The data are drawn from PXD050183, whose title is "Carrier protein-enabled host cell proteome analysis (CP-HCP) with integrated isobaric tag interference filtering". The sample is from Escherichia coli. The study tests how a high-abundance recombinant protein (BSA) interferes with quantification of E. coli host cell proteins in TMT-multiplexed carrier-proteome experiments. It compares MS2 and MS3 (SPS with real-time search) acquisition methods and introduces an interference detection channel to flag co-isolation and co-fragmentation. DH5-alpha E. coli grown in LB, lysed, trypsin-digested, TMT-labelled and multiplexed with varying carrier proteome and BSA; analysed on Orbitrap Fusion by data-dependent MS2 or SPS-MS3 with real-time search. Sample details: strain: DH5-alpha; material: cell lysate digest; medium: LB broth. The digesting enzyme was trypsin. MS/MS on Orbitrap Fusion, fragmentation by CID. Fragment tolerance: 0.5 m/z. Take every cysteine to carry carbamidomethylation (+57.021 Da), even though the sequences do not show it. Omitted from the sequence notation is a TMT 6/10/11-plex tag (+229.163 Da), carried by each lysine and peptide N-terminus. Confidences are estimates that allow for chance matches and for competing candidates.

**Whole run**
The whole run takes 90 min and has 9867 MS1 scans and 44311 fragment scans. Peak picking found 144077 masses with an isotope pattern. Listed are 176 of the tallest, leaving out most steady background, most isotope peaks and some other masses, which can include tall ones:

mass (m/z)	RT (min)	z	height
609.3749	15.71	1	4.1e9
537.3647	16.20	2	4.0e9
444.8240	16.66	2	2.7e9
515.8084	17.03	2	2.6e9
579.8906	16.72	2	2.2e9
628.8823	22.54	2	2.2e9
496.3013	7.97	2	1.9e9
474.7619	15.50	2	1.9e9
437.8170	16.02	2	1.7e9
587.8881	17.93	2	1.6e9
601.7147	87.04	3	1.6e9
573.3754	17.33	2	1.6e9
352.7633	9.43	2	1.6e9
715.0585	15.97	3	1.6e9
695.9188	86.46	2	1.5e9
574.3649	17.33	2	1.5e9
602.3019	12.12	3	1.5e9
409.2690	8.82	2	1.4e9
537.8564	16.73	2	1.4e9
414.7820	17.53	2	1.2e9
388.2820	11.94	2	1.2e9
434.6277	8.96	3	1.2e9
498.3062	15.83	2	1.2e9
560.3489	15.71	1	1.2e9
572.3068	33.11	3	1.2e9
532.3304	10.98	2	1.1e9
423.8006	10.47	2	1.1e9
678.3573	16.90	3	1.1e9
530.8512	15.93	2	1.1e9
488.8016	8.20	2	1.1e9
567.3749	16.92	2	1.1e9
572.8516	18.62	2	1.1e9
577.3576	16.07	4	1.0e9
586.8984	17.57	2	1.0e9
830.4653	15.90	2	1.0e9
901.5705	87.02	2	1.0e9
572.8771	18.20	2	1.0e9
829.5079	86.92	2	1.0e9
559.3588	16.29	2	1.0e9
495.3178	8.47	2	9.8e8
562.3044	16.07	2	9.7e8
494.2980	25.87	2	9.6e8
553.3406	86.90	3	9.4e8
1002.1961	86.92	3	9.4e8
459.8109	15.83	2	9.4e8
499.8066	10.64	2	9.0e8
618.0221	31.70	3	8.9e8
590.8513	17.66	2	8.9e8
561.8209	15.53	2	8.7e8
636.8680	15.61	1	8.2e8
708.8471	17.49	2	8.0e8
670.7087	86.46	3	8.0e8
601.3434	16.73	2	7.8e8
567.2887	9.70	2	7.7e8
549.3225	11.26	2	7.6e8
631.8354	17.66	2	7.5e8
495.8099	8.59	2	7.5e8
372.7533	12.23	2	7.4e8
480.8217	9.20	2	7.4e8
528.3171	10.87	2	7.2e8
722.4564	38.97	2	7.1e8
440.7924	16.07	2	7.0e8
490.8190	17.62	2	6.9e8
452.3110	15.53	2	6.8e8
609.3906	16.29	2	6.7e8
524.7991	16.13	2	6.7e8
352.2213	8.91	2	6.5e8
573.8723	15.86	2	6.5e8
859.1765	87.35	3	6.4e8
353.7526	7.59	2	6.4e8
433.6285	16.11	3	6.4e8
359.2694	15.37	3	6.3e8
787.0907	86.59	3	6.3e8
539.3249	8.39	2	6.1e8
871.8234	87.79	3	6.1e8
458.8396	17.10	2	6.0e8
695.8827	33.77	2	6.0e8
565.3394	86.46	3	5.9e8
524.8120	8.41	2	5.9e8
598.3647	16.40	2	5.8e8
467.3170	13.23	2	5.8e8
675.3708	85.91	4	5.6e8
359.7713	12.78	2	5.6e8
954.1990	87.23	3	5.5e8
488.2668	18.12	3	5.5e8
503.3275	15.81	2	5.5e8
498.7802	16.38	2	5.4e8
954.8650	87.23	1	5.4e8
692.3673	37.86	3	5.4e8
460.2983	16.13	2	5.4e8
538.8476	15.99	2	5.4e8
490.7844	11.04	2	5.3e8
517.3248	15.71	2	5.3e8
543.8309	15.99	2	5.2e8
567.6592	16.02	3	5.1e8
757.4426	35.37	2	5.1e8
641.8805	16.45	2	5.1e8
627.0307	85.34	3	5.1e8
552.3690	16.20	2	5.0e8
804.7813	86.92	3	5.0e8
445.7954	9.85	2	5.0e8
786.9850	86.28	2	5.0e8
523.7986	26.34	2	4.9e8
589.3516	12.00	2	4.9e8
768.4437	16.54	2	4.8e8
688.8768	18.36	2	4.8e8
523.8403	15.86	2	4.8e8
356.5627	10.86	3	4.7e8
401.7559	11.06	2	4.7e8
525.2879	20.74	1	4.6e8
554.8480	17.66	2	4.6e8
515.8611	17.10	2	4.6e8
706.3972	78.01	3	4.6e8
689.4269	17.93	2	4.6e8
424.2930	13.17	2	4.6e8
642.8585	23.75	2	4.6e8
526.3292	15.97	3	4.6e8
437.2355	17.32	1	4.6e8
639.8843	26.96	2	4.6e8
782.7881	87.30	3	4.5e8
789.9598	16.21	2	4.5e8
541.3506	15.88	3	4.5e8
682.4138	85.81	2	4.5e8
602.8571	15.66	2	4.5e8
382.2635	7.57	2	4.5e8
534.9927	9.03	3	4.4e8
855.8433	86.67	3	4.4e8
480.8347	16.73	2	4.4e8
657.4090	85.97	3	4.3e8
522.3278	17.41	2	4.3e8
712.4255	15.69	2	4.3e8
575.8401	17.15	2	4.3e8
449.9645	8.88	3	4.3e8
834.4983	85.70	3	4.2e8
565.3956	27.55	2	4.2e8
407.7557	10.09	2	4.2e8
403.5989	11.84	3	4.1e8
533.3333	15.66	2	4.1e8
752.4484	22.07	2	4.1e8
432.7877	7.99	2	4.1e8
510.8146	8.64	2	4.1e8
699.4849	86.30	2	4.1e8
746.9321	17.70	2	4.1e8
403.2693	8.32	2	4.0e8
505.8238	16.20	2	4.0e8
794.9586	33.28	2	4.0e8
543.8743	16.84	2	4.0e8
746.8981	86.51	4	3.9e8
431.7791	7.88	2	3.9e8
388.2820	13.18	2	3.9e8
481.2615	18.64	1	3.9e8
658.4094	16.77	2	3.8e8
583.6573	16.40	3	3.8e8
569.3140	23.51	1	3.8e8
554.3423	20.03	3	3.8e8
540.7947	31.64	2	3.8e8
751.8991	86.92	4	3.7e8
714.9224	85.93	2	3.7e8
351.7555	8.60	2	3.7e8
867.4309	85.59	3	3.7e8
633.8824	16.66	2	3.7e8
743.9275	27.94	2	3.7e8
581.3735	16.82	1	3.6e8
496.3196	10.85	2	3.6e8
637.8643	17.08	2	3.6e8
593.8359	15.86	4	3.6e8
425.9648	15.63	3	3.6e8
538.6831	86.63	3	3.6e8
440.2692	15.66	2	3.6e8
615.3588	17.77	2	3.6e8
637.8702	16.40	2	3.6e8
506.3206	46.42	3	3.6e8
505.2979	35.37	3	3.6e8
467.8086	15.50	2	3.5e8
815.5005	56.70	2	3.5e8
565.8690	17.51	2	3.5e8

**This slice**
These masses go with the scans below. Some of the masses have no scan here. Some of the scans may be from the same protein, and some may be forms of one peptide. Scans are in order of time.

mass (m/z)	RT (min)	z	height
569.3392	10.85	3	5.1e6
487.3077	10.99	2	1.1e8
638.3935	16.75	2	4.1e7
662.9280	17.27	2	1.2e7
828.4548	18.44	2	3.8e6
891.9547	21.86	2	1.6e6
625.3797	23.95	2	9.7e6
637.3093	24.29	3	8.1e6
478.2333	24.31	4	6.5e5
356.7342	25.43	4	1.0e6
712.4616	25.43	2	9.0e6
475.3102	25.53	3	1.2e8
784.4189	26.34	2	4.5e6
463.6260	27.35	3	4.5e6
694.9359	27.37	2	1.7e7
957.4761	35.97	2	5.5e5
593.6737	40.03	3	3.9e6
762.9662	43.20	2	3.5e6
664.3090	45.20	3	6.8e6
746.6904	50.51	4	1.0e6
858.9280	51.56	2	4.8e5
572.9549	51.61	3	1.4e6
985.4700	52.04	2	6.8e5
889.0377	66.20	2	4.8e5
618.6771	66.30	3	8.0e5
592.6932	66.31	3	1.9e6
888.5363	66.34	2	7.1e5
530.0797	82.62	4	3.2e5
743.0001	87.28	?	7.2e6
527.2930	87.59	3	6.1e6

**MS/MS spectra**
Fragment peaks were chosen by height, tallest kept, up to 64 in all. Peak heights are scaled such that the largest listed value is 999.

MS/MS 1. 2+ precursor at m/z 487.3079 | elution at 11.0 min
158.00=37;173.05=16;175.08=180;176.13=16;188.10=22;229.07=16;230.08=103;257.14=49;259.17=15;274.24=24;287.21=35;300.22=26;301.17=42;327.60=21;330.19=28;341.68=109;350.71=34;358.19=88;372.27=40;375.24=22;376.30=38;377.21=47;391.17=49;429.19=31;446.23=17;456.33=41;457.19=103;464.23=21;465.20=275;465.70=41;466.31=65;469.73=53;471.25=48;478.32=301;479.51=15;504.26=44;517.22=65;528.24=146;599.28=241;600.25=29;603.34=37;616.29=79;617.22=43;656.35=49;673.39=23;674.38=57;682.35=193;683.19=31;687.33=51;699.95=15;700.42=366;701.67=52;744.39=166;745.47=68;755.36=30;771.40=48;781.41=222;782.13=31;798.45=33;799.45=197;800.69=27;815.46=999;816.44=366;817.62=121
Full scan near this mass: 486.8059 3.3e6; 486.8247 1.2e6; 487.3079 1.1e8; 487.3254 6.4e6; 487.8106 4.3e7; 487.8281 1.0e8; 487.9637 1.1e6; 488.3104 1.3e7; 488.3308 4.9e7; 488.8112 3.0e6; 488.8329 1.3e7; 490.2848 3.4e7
Labelled peaks:
- 175.08: y1
- 274.24: y2
- 375.24: y3
- 446.23: y4
- 517.22: y5
- 616.29: y6
- 687.33: y7
- 287.21: b1
- 358.19: b2
- 457.19: b3
- 528.24: b4
- 599.28: b5
- 700.42: b6
- 799.45: b7
- 158.00: y1-NH3
- 257.14: y2-NH3
- 682.35: b6-H2O
- 781.41: b7-H2O
- 259.17: a1
- 330.19: a2
- 771.40: a7
- 478.32: p-H2O++
- 600.25: b5 isotope
- 617.22: y6 isotope
- 683.19: b6-H2O isotope
Call: GAVAATVR
Match confidence: confident, 99%
Other possibilities: n/a
From: Small ribosomal subunit protein uS2 (rpsB, P0A7V2)

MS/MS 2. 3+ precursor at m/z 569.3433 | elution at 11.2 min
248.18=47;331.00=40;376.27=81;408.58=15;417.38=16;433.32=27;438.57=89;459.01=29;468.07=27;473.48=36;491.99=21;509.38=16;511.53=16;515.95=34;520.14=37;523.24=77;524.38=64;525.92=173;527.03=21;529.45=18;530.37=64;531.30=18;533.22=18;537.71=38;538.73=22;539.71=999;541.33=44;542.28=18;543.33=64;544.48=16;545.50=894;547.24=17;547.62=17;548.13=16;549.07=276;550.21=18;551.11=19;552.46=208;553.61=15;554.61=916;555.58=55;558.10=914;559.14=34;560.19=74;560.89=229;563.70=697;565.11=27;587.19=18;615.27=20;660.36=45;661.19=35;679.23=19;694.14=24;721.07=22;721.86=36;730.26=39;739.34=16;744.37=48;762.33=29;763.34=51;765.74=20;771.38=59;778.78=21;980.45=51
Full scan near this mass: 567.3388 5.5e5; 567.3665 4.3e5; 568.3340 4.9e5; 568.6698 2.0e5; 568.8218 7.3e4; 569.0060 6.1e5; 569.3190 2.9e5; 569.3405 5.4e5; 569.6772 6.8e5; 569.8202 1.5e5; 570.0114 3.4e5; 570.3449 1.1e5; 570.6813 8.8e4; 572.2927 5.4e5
Labelled peaks: none
Call: not identified

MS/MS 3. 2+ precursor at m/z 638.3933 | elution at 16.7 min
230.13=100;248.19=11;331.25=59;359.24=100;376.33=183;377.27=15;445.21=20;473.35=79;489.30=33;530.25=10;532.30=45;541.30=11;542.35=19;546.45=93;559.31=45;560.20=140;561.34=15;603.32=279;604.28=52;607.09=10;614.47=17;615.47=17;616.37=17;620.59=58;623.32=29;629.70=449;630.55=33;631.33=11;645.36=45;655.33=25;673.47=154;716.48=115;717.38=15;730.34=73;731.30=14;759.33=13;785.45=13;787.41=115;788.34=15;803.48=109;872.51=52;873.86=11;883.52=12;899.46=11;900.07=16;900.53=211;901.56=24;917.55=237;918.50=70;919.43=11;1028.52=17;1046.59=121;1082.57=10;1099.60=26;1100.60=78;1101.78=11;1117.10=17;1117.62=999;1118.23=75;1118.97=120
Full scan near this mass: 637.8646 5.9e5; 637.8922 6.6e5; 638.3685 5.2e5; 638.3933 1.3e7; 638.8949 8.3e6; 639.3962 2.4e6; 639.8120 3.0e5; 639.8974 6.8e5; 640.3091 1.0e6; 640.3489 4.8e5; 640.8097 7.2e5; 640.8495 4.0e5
Labelled peaks:
- 376.33: y1
- 489.30: y2
- 546.45: y3
- 603.32: y4
- 716.48: y5
- 803.48: y6
- 917.55: y7
- 359.24: b1
- 473.35: b2
- 560.20: b3
- 673.47: b4
- 730.34: b5
- 787.41: b6
- 900.53: b7
- 655.33: b4-H2O
- 331.25: a1
- 445.21: a2
- 532.30: a3
- 645.36: a4
- 872.51: a7
- 629.70: p-H2O++
- 377.27: y1 isotope
- 561.34: b3 isotope
- 604.28: y4 isotope
- 717.38: y5 isotope
- 731.30: b5 isotope
- 788.34: b6 isotope
- 901.56: b7 isotope
- 918.50: y7 isotope
Call: ENSLGGIK
Match confidence: confident, 99%
Other possibilities: n/a
From: Small ribosomal subunit protein uS2 (rpsB, P0A7V2)

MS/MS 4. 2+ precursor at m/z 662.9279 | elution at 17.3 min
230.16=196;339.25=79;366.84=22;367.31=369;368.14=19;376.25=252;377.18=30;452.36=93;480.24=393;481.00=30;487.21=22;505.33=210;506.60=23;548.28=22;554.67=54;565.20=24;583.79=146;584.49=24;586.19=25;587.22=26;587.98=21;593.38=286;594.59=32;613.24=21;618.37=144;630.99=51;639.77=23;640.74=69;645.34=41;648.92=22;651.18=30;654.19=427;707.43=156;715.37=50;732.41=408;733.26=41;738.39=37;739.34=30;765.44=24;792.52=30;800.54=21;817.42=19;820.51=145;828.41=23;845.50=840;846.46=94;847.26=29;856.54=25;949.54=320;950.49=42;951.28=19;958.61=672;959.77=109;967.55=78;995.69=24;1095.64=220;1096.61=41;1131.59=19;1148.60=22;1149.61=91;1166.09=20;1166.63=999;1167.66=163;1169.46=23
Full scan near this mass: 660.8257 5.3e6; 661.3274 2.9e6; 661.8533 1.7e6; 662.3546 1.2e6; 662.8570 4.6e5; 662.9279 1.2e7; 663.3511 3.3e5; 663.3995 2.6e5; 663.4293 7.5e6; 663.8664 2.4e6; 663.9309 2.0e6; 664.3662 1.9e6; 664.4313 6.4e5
Labelled peaks:
- 376.25: y1
- 505.33: y2
- 618.37: y3
- 732.41: y4
- 366.84: y4++
- 845.50: y5
- 958.61: y6
- 367.31: b1
- 480.24: b2
- 593.38: b3
- 707.43: b4
- 820.51: b5
- 949.54: b6
- 487.21: y2-H2O
- 715.37: y4-NH3
- 828.41: y5-NH3
- 339.25: a1
- 452.36: a2
- 792.52: a5
- 654.19: p-H2O++
- 368.14: b1 isotope
- 377.18: y1 isotope
- 733.26: y4 isotope
- 846.46: y5 isotope
- 950.49: b6 isotope
- 959.77: y6 isotope
Call: HIINLEK
Match confidence: confident, 99%
Other possibilities: n/a
From: Small ribosomal subunit protein uS2 (rpsB, P0A7V2)

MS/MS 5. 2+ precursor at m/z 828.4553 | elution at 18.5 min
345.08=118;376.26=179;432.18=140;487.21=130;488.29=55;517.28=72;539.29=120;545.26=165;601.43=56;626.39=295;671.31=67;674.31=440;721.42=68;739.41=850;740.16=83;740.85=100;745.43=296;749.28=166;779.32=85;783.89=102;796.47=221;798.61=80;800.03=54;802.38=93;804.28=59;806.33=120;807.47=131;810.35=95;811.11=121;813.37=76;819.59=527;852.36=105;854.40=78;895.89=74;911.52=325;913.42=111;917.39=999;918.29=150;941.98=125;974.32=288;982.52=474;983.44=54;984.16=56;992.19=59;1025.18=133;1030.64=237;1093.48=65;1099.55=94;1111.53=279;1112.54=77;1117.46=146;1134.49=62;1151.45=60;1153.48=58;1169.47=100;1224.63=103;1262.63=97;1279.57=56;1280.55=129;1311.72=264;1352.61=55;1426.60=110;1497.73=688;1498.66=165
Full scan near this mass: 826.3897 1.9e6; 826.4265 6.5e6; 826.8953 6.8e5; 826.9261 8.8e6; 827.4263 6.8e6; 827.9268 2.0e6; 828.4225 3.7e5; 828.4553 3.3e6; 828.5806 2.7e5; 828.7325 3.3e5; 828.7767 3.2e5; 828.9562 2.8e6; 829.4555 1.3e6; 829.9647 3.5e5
Labelled peaks:
- 376.26: y1
- 539.29: y2
- 626.39: y3
- 739.41: y4
- 854.40: y5
- 911.52: y6
- 982.52: y7
- 1111.53: y8
- 1224.63: y9
- 1311.72: y10
- 345.08: b1
- 432.18: b2
- 545.26: b3
- 674.31: b4
- 745.43: b5
- 802.38: b6
- 917.39: b7
- 1117.46: b9
- 1280.55: b10
- 721.42: y4-H2O
- 1093.48: y8-H2O
- 1099.55: b9-H2O
- 1262.63: b10-H2O
- 517.28: a3
- 819.59: p-H2O++
- 918.29: b7 isotope
- 983.44: y7 isotope
- 1112.54: y8 isotope
Call: DSIEAGDISYK
Match confidence: confident, 99%
Other possibilities: n/a
From: Protein UshA (ushA, P07024)

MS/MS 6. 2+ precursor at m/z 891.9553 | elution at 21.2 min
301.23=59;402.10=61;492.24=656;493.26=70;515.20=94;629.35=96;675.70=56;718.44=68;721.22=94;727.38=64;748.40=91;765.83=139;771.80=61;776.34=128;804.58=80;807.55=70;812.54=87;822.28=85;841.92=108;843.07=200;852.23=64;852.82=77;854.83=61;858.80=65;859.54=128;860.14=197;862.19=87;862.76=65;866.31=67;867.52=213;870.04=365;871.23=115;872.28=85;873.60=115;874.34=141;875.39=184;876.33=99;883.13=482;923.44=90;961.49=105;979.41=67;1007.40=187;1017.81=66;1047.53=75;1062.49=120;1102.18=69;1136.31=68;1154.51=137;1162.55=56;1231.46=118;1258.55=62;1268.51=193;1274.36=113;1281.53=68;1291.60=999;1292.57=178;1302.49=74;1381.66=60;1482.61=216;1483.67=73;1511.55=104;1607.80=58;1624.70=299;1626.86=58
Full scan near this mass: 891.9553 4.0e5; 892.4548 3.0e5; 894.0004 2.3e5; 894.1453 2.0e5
Labelled peaks:
- 492.24: y4
- 721.22: y7
- 822.28: y8
- 1007.40: y10
- 1154.51: y11
- 1268.51: y12
- 1381.66: y13
- 1482.61: y14
- 301.23: b1
- 402.10: b2
- 515.20: b3
- 629.35: b4
- 776.34: b5
- 961.49: b7
- 1062.49: b8
- 1291.60: b11
- 1511.55: b13
- 875.39: y9-H2O
- 748.40: a5
- 883.13: p-H2O++
- 493.26: y4 isotope
- 1292.57: b11 isotope
Call: ATLNFNATGGDGYPR
Match confidence: confident, 99%
Other possibilities: n/a
From: Protein UshA (ushA, P07024)

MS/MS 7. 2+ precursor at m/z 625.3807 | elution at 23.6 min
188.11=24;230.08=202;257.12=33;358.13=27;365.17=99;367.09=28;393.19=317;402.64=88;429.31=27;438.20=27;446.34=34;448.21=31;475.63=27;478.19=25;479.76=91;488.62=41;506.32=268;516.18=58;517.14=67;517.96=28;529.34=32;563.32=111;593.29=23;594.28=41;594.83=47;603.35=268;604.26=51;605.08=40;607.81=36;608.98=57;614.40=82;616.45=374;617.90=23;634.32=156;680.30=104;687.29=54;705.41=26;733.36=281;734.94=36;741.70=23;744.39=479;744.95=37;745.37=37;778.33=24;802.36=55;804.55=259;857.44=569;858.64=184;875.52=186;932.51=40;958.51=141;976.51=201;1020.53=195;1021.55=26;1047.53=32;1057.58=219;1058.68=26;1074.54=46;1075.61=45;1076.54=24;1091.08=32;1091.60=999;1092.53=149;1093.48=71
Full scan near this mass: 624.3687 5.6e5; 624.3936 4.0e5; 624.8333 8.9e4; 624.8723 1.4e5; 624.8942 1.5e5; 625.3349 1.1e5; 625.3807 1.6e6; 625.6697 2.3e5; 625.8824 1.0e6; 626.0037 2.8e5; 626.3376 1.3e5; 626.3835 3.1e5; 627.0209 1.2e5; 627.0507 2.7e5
Compared with scan 1, the neutral mass is about 276.15 Da heavier. The peaks in common include that scan's y4 and y7. Shifted by that mass: that scan's b1 to 563.32 (b3 here), b2 to 634.32 (b4 here), b3 to 733.36 (b5 here), b4 to 804.55 (b6 here), b5 to 875.52 (b7 here).
Labelled peaks:
- 446.34: y4
- 687.29: y7
- 744.39: y8
- 857.44: y9
- 393.19: b1
- 506.32: b2
- 563.32: b3
- 634.32: b4
- 733.36: b5
- 804.55: b6
- 875.52: b7
- 976.51: b8
- 1075.61: b9
- 257.12: y2-NH3
- 358.13: y3-NH3
- 958.51: b8-H2O
- 1057.58: b9-H2O
- 365.17: a1
- 478.19: a2
- 705.41: a5
- 1058.68: b9-H2O isotope
- 1076.54: b9 isotope
Call: YLGAVAATVR
Match confidence: confident, 99%
Other possibilities: n/a
From: Small ribosomal subunit protein uS2 (rpsB, P0A7V2)

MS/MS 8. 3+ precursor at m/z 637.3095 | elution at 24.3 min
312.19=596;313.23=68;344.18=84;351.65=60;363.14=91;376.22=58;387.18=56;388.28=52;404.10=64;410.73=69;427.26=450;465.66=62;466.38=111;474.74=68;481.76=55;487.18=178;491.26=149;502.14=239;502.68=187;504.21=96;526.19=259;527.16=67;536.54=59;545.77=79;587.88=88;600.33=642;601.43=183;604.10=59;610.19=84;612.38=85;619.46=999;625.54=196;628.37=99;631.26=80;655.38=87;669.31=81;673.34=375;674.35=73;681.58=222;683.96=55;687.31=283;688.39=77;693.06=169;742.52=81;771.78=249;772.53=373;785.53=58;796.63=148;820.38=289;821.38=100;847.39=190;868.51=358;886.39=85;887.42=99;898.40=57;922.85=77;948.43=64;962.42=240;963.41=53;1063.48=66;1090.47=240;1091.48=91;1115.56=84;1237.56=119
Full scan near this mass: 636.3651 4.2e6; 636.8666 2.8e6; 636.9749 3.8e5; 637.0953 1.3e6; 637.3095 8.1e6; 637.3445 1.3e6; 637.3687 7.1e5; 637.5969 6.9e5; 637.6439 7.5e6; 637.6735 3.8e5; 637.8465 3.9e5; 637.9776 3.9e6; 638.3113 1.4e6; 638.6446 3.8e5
Labelled peaks:
- 312.19: y2
- 427.26: y3
- 526.19: y4
- 673.34: y5
- 820.38: y6
- 410.73: y6++
- 948.43: y7
- 474.74: y7++
- 1063.48: y8
- 612.38: y9++
- 487.18: b3
- 600.33: b4
- 687.31: b5
- 344.18: b5++
- 847.39: b6
- 962.42: b7
- 481.76: b7++
- 1090.47: b8
- 545.77: b8++
- 1237.56: b9
- 619.46: b9++
- 693.06: b10++
- 742.52: b11++
- 868.51: b13++
- 669.31: b5-H2O
- 683.96: b10-H2O++
- 631.26: p-H2O+++
- 527.16: y4 isotope
- 601.43: b4 isotope
- 674.35: y5 isotope
- 688.39: b5 isotope
- 821.38: y6 isotope
- 963.41: b7 isotope
- 1091.48: b8 isotope
Call: DAALSCDQFFVN[Deamidated]HR
Match confidence: confident, 98%
Other possibilities: n/a
From: Small ribosomal subunit protein uS2 (rpsB, P0A7V2)

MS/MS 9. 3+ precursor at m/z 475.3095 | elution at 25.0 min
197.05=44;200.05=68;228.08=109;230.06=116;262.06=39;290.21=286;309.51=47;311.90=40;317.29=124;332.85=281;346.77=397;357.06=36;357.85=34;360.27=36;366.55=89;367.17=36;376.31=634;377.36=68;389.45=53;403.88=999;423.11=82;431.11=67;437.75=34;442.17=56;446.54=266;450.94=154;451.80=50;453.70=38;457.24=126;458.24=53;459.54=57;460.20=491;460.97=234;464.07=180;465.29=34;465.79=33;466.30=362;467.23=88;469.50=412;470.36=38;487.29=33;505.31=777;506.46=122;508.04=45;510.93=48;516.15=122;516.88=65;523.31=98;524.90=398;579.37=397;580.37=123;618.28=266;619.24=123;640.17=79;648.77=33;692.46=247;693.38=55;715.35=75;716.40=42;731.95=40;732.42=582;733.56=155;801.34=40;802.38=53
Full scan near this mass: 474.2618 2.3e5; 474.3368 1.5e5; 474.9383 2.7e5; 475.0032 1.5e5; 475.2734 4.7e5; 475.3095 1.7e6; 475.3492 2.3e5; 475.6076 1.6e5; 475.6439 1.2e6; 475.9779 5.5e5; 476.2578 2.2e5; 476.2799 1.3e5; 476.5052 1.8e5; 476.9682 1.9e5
Compared with scan 4, the neutral mass is about 99.07 Da heavier. Shared peaks include that scan's y1, y2, y3 and y4. Moved by the same mass: scan 4's b1 to 466.30 (b2 here), b2 to 579.37 (b3 here), b3 to 692.46 (b4 here).
Labelled peaks:
- 376.31: y1
- 505.31: y2
- 618.28: y3
- 732.42: y4
- 423.11: y5++
- 466.30: b2
- 579.37: b3
- 290.21: b3++
- 692.46: b4
- 346.77: b4++
- 403.88: b5++
- 460.20: b6++
- 524.90: b7++
- 487.29: y2-H2O
- 469.50: p-H2O+++
- 377.36: y1 isotope
- 467.23: b2 isotope
- 506.46: y2 isotope
- 580.37: b3 isotope
- 619.24: y3 isotope
- 693.38: b4 isotope
- 733.56: y4 isotope
Call: VHIINLEK
Match confidence: confident, 99%
Other possibilities: n/a
From: Small ribosomal subunit protein uS2 (rpsB, P0A7V2)

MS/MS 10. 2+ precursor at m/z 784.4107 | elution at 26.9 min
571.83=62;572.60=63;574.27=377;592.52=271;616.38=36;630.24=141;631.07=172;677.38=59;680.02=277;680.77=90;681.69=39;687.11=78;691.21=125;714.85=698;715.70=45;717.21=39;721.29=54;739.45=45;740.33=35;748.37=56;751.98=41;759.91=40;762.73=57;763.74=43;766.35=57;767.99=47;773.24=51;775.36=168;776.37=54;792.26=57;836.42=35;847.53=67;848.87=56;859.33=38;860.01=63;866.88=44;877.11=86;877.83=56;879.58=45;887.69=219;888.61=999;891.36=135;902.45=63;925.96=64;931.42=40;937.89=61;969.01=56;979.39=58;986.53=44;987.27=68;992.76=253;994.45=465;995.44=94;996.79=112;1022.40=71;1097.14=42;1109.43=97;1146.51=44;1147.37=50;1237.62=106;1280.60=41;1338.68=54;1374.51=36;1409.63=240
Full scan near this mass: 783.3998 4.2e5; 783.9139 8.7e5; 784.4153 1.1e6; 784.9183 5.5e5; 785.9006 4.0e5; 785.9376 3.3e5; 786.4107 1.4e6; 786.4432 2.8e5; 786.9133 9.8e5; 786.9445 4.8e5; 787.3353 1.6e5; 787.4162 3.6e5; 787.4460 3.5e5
Labelled peaks:
- 677.38: y7
- 994.45: y10
- 1237.62: y13
- 574.27: b4
- 721.29: b5
- 792.26: b6
- 891.36: b7
- 1022.40: b8
- 1280.60: b12
- 1109.43: y11 or b9
- 775.36: p-H2O++
- 995.44: y10 isotope
Call: TGADFAVMSGGGIR
Match confidence: confident, 99%
Other possibilities: n/a
From: Protein UshA (ushA, P07024)

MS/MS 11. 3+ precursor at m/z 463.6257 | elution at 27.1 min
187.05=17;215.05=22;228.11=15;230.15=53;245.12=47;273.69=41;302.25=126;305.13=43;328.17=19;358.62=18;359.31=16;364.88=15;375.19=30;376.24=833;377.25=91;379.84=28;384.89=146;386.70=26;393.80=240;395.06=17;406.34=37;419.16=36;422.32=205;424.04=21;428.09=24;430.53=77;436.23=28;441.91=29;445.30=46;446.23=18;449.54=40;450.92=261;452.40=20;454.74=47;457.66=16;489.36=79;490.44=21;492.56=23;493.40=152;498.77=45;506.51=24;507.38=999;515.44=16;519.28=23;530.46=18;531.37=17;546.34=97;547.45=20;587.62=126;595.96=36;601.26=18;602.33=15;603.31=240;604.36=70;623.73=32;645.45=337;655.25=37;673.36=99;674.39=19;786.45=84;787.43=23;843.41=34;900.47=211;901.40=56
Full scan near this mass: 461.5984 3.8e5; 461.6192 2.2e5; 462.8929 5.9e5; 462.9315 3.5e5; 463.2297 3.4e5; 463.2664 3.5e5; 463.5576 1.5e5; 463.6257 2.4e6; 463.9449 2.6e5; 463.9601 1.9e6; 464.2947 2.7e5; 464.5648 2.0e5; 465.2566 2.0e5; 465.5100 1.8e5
Relative to scan 3, the neutral mass is about 113.08 Da heavier. The peaks in common include that scan's y1, y2, y3 and y4. Moved by the same mass: scan 3's b3 to 673.36 (b4 here), b4 to 786.45 (b5 here), b5 to 843.41 (b6 here), b6 to 900.47 (b7 here).
Labelled peaks:
- 376.24: y1
- 489.36: y2
- 245.12: y2++
- 546.34: y3
- 273.69: y3++
- 603.31: y4
- 302.25: y4++
- 673.36: b4
- 786.45: b5
- 843.41: b6
- 422.32: b6++
- 900.47: b7
- 450.92: b7++
- 507.38: b8++
- 384.89: b5-H2O++
- 377.25: y1 isotope
- 490.44: y2 isotope
- 547.45: y3 isotope
- 604.36: y4 isotope
- 674.39: b4 isotope
- 787.43: b5 isotope
- 901.40: b7 isotope
Call: LENSLGGIK
Match confidence: confident, 98%
Other possibilities: n/a
From: Small ribosomal subunit protein uS2 (rpsB, P0A7V2)

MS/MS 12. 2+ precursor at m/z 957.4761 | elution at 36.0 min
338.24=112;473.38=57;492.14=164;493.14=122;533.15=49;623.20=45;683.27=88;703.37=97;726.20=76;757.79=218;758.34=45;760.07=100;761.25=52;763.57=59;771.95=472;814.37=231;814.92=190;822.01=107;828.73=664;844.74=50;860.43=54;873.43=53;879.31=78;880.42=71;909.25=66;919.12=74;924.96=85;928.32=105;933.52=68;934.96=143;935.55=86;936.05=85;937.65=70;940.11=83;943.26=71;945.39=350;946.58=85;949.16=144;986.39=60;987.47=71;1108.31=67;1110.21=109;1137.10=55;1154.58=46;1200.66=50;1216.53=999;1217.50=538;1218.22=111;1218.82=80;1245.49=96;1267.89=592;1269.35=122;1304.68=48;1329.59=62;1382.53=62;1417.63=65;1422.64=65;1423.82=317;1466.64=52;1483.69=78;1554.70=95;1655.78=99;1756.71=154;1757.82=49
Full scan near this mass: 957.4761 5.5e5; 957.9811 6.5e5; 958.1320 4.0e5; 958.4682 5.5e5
Against scan 6, this peptide measures about 131.04 Da heavier. Recurring here: that scan's y4 and y8. Moved by the same mass: that scan's b2 to 533.15 (b3 here), b4 to 760.07 (b5 here), b11 to 1422.64 (b12 here).
Labelled peaks:
- 492.14: y4
- 822.01: y8
- 533.15: b3
- 760.07: b5
- 1422.64: b12
- 1137.10: y11-NH3
- 879.31: a6
- 949.16: p-NH3++
- 761.25: b5 isotope
Call: MATLNFNATGGDGYPR
Match confidence: fairly confident, 90%
Other possibilities: n/a
From: Protein UshA (ushA, P07024)

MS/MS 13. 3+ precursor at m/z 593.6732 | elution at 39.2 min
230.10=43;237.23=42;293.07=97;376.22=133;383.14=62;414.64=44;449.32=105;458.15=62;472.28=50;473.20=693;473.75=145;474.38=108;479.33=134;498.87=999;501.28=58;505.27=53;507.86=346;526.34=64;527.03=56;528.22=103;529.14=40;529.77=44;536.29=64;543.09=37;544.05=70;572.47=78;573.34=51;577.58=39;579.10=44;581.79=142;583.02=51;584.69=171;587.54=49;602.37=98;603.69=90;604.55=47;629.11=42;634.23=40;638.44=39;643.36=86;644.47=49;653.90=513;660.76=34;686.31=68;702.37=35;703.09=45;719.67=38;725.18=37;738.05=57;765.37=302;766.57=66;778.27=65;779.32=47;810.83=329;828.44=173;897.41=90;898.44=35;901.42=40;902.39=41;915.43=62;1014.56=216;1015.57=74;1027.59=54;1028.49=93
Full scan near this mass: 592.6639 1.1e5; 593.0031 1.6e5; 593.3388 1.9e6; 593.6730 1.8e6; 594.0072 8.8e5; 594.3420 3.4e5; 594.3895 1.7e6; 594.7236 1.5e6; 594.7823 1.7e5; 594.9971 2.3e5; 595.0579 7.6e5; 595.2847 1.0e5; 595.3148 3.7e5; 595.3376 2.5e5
Labelled peaks:
- 376.22: y1
- 602.37: y3
- 765.37: y4
- 501.28: b3
- 828.44: b6
- 915.43: b7
- 1014.56: b8
- 507.86: b8++
- 653.90: b10++
- 702.37: b11++
- 897.41: b7-H2O
- 449.32: b7-H2O++
- 498.87: b8-H2O++
- 473.20: y2 or a3
- 766.57: y4 isotope
- 898.44: b7-H2O isotope
- 1015.57: b8 isotope
Call: SSPLDVSVYEPK
Match confidence: confident, 99%
Other possibilities: n/a
From: Protein UshA (ushA, P07024)

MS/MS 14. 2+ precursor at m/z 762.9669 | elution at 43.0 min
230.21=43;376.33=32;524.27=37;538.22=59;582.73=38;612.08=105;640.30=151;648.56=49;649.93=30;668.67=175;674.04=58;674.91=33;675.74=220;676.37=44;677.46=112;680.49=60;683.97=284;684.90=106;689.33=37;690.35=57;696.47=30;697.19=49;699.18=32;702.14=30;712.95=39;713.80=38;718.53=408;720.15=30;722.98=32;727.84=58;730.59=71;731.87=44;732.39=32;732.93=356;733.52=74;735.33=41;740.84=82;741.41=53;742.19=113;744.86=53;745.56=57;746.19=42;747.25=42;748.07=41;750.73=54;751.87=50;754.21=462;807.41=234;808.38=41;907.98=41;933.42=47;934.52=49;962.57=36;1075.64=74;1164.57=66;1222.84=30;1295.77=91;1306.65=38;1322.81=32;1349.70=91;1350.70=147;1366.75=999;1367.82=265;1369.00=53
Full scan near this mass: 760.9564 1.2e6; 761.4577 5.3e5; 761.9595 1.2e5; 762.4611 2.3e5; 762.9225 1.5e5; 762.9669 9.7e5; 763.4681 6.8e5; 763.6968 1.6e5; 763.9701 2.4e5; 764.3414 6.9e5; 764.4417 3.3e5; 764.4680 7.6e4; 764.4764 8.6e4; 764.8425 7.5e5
Labelled peaks:
- 807.41: y7
- 1164.57: y8
- 718.53: b2
- 962.57: b4
- 1075.64: b5
- 1222.84: b6
- 612.08: b6++
- 640.30: b7++
- 1350.70: b8
- 675.74: b8++
- 690.35: a2
- 934.52: a4
- 1322.81: a8
- 754.21: p-H2O++
- 808.38: y7 isotope
Call: MKPFIFGAR
Match confidence: confident, 98%
Other possibilities: n/a
From: Small ribosomal subunit protein uS2 (rpsB, P0A7V2)

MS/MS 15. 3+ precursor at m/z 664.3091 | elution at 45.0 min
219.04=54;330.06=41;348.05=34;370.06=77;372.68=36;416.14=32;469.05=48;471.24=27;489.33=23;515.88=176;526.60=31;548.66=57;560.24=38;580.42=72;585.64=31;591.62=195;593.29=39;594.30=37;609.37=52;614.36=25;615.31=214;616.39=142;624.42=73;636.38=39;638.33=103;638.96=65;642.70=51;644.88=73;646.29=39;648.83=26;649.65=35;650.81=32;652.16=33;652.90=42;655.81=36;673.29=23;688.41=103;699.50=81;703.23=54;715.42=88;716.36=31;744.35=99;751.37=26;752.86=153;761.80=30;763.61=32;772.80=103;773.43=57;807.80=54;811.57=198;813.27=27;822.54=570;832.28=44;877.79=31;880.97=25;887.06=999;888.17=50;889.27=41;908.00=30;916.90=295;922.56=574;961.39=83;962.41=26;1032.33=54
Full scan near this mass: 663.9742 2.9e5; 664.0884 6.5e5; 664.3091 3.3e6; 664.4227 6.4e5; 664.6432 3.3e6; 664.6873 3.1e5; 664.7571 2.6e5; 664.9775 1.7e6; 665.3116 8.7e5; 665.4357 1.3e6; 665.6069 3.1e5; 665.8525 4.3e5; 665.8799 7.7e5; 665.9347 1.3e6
Labelled peaks:
- 219.04: y2
- 370.06: y3
- 469.05: y4
- 703.23: y6
- 832.28: y7
- 961.39: y8
- 1032.33: y9
- 560.24: b3
- 673.29: b4
- 744.35: b5
- 515.88: b8++
- 688.41: b11++
- 761.80: b12++
- 811.57: b13++
- 887.06: b14++
- 922.56: b15++
- 752.86: b12-H2O++
- 962.41: y8 isotope
Call: SQDLASQAEESFVEAE, carrying a sodium ion in place of a proton (+21.982 Da) at an undetermined site
Match confidence: tentative, 40%
Other possibilities: n/a
From: Small ribosomal subunit protein uS2 (rpsB, P0A7V2), if the peptide is right

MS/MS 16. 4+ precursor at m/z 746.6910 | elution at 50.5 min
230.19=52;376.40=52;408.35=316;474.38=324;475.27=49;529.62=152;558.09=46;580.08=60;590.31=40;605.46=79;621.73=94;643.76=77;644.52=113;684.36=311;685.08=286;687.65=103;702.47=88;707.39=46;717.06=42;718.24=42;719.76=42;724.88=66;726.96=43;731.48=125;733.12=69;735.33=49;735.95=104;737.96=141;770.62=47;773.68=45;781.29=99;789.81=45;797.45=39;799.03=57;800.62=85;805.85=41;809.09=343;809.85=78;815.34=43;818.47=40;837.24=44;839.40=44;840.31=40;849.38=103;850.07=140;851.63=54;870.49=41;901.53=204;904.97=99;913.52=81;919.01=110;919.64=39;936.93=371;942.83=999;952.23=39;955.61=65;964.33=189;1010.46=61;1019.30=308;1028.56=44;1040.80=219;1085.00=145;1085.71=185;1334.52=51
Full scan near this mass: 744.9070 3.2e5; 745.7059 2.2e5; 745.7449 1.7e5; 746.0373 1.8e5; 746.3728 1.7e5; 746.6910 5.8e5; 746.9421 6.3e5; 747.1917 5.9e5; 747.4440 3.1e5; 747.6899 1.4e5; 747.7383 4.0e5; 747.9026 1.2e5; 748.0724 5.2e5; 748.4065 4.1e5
Labelled peaks:
- 376.40: y1
- 590.31: y3
- 474.38: y4++
- 605.46: y6++
- 684.36: y8++
- 849.38: y11++
- 913.52: y12++
- 964.33: y13++
- 1028.56: y14++
- 1085.00: y15++
- 815.34: b3
- 408.35: b3++
- 529.62: b5++
- 580.08: b6++
- 687.65: b8++
- 809.09: b10++
- 1019.30: b14++
- 904.97: y12-NH3++ or y12-H2O++
Call: LKDLETQSQDGTFDKLTK
Match confidence: confident, 99%
Other possibilities: n/a
From: Small ribosomal subunit protein uS2 (rpsB, P0A7V2)

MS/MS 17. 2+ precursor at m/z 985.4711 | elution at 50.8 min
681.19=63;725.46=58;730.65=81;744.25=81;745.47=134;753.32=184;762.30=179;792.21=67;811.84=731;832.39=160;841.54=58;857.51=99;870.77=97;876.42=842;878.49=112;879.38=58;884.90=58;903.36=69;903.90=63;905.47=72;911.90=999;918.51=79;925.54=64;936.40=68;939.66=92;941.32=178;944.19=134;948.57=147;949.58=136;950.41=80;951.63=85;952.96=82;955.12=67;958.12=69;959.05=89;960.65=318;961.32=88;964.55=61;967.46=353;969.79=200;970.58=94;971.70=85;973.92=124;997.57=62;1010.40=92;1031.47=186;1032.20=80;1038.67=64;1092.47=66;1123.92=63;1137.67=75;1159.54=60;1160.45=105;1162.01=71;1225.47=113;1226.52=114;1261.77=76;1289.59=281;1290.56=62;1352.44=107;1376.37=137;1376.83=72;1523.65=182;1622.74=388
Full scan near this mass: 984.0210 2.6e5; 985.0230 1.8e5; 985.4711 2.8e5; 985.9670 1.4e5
Labelled peaks:
- 681.19: y6
- 1010.40: y9
- 1225.47: y11
- 745.47: b5
- 832.39: b6
- 1031.47: b8
- 1160.45: b9
- 1289.59: b10
- 1523.65: b12
- 1622.74: b13
- 792.21: y7-H2O
- 1290.56: b10 isotope
Call: SQ[Deamidated]DLASQAEESFVEAE
Match confidence: fairly confident, 90%
Other possibilities: n/a
From: Small ribosomal subunit protein uS2 (rpsB, P0A7V2)

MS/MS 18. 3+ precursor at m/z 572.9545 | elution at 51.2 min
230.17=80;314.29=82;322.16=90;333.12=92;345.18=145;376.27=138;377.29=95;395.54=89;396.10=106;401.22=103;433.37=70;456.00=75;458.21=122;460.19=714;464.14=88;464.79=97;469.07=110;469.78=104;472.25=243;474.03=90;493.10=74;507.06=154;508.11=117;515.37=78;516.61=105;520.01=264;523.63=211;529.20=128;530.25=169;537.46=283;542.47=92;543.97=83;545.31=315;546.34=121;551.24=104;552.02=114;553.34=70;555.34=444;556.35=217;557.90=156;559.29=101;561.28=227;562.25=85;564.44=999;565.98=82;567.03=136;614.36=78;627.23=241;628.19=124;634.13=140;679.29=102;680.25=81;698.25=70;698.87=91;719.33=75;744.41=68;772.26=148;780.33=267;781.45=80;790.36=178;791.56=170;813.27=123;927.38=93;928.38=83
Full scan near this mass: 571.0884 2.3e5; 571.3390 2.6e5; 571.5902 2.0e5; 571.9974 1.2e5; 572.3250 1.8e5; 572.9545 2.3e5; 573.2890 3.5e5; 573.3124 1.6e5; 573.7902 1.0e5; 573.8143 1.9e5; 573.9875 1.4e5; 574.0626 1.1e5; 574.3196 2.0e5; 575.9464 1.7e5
Labelled peaks:
- 322.16: y2
- 564.44: y4
- 679.29: y5
- 780.33: y6
- 927.38: y7
- 464.14: y7++
- 545.31: y8++
- 401.22: b2
- 627.23: b4
- 790.36: b5
- 520.01: b7++
- 698.25: b10++
- 433.37: y3-H2O
- 460.19: b6-H2O++
- 772.26: b5-H2O or b11++
- 567.03: p-H2O+++
- 628.19: b4 isotope
- 781.45: y6 isotope
Call: GNPEYFTDIEFR
Match confidence: confident, 99%
Other possibilities: n/a
From: Protein UshA (ushA, P07024)

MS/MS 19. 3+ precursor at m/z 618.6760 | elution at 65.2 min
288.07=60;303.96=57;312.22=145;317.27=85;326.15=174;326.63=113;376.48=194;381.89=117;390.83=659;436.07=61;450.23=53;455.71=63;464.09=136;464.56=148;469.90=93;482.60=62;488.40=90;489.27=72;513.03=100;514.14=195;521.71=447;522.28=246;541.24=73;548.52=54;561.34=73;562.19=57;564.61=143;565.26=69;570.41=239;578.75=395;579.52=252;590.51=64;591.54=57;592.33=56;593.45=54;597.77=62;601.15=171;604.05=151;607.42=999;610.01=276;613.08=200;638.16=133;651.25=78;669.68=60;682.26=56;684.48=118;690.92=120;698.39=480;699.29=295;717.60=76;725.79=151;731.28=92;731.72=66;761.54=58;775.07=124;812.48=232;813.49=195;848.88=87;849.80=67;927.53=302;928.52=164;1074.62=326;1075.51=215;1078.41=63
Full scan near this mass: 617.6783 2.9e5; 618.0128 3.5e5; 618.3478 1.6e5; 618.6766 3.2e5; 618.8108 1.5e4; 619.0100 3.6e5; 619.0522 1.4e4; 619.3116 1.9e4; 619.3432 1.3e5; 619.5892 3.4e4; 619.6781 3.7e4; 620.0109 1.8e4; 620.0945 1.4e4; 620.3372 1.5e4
Labelled peaks:
- 288.07: y2
- 488.40: y4
- 601.15: y5
- 698.39: y6
- 812.48: y7
- 1074.62: y9
- 514.14: b3
- 651.25: b4
- 326.15: b4++
- 390.83: b5++
- 521.71: b7++
- 578.75: b8++
- 775.07: b12-H2O++
- 464.09: y8++ or b6++
- 927.53: y8 or b6
- 1075.51: y9 isotope
Call: IGNHEFDNPLTVLR
Match confidence: confident, 99%
Other possibilities: n/a
From: Protein UshA (ushA, P07024)

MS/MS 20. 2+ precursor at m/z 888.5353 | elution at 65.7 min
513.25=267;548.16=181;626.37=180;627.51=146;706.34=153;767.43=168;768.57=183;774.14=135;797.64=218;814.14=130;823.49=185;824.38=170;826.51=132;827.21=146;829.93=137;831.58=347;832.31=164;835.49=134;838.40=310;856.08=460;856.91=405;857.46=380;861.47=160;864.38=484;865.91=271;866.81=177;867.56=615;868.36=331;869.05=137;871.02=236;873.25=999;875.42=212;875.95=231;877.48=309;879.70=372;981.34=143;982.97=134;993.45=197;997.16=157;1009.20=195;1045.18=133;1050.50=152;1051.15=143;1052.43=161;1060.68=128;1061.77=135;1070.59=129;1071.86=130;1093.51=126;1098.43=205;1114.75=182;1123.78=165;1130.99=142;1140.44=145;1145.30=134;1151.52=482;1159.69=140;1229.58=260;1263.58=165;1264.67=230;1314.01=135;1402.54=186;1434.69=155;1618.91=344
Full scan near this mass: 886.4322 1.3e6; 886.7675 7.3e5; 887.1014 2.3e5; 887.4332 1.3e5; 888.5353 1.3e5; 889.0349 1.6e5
Labelled peaks:
- 548.16: y3
- 1093.51: y8
- 1263.58: y10
- 513.25: b3
- 626.37: b4
- 861.47: y6-H2O
- 879.70: p-H2O++
Call: IAVIGLTTDDTAK
Match confidence: fairly confident, 90%
Other possibilities: n/a
From: Protein UshA (ushA, P07024)

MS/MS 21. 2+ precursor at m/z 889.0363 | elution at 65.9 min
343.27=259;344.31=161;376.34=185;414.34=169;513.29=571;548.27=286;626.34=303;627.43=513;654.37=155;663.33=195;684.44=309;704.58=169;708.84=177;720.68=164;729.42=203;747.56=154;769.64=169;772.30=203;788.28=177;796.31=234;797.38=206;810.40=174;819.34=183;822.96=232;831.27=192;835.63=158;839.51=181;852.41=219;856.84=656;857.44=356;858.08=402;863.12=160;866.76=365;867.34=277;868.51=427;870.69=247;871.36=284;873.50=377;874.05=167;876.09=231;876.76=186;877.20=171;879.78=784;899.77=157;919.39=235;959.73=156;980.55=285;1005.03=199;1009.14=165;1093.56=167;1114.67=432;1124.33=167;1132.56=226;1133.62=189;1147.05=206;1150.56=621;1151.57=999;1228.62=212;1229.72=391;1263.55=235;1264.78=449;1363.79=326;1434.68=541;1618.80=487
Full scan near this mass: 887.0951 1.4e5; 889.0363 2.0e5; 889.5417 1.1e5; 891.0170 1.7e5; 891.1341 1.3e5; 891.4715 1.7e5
Labelled peaks:
- 376.34: y1
- 548.27: y3
- 663.33: y4
- 1093.56: y8
- 1150.56: y9
- 1263.55: y10
- 343.27: b1
- 414.34: b2
- 513.29: b3
- 626.34: b4
- 796.31: b6
- 1228.62: b10
- 1132.56: y9-H2O
- 980.55: y7 or b8-H2O
- 879.78: p-H2O++
- 1133.62: y9-H2O isotope
Call: IAVIGLTTDDTAK at M+1
Match confidence: confident, 99%
Other possibilities: n/a
From: Protein UshA (ushA, P07024)

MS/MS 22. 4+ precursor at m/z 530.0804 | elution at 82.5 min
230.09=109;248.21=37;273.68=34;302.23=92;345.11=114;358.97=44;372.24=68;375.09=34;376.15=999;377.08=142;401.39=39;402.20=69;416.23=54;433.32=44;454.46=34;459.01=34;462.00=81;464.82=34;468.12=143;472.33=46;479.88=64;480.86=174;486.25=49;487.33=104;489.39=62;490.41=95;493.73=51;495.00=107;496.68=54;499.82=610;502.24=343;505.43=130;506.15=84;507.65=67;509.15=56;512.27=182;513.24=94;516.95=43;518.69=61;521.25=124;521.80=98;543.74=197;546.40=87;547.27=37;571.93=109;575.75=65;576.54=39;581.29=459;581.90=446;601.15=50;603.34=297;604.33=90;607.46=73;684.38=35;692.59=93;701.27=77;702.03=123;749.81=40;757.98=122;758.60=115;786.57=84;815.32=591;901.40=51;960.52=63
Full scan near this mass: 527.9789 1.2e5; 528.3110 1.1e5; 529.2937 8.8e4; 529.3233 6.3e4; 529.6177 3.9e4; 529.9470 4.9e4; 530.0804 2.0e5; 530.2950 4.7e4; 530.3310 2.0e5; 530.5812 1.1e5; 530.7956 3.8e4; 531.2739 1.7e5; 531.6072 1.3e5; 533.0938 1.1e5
Relative to scan 11, the neutral mass is about 728.44 Da heavier. The peaks in common include that scan's y1, y2, y3, y4 and y4++. Shifted by that mass, divided by the ion's charge: scan 11's b6++ to 786.57 (b10++ here), b7++ to 815.32 (b11++ here).
Labelled peaks:
- 376.15: y1
- 489.39: y2
- 546.40: y3
- 603.34: y4
- 302.23: y4++
- 402.20: y6++
- 479.88: b4++
- 757.98: b9++
- 786.57: b10++
- 815.32: b11++
- 692.59: b8-H2O++
- 377.08: y1 isotope
- 547.27: y3 isotope
- 604.33: y4 isotope
Call: ELEKLENSLGGIK
Match confidence: confident, 99%
Other possibilities: n/a
From: Small ribosomal subunit protein uS2 (rpsB, P0A7V2)

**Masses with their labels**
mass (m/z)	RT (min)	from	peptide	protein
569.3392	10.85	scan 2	not assigned	-
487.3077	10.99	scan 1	GAVAATVR	rpsB
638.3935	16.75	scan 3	ENSLGGIK	rpsB
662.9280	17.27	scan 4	HIINLEK	rpsB
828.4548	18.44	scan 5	DSIEAGDISYK	ushA
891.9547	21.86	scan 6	ATLNFNATGGDGYPR	ushA
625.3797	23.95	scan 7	YLGAVAATVR	rpsB
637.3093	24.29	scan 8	DAALSCDQFFVN[Deamidated]HR	rpsB
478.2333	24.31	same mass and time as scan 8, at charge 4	DAALSCDQFFVN[Deamidated]HR	rpsB
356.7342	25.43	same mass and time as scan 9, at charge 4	VHIINLEK	rpsB
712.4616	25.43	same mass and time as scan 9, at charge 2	VHIINLEK	rpsB
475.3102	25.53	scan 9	VHIINLEK	rpsB
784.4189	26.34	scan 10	TGADFAVMSGGGIR	ushA
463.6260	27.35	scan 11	LENSLGGIK	rpsB
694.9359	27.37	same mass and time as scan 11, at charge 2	LENSLGGIK	rpsB
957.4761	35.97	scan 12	MATLNFNATGGDGYPR	ushA
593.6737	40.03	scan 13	SSPLDVSVYEPK	ushA
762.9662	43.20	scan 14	MKPFIFGAR	rpsB
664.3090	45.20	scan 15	SQDLASQAEESFVEAE with a sodium ion in place of a proton (+21.982 Da) (unlocalised) (only a guess)	rpsB, if the peptide is right
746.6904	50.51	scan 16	LKDLETQSQDGTFDKLTK	rpsB
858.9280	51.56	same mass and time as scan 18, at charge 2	GNPEYFTDIEFR	ushA
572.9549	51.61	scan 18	GNPEYFTDIEFR	ushA
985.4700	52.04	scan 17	SQ[Deamidated]DLASQAEESFVEAE	rpsB
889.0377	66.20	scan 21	IAVIGLTTDDTAK at M+1	ushA
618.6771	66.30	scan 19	IGNHEFDNPLTVLR	ushA
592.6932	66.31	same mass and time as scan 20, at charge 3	IAVIGLTTDDTAK	ushA
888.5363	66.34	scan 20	IAVIGLTTDDTAK	ushA
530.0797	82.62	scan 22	ELEKLENSLGGIK	rpsB
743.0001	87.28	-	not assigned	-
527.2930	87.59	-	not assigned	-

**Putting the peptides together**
- Scans 1, 3, 4, 7, 8, 9, 11, 14, 16, 17 and 22: 11 peptides of Small ribosomal subunit protein uS2 (rpsB, P0A7V2). These scans cover residues 27-35, 38-45, 82-95, 114-131, 140-152, 213-222 and 226-241 of its 241 residues. Scan 15 may belong here too.
- Scans 5, 6, 10, 12, 13, 18, 19, 20 and 21: 8 peptides of Protein UshA (ushA, P07024). These scans cover residues 114-127, 165-177, 179-190, 397-421, 493-508 and 533-544 of its 550 residues.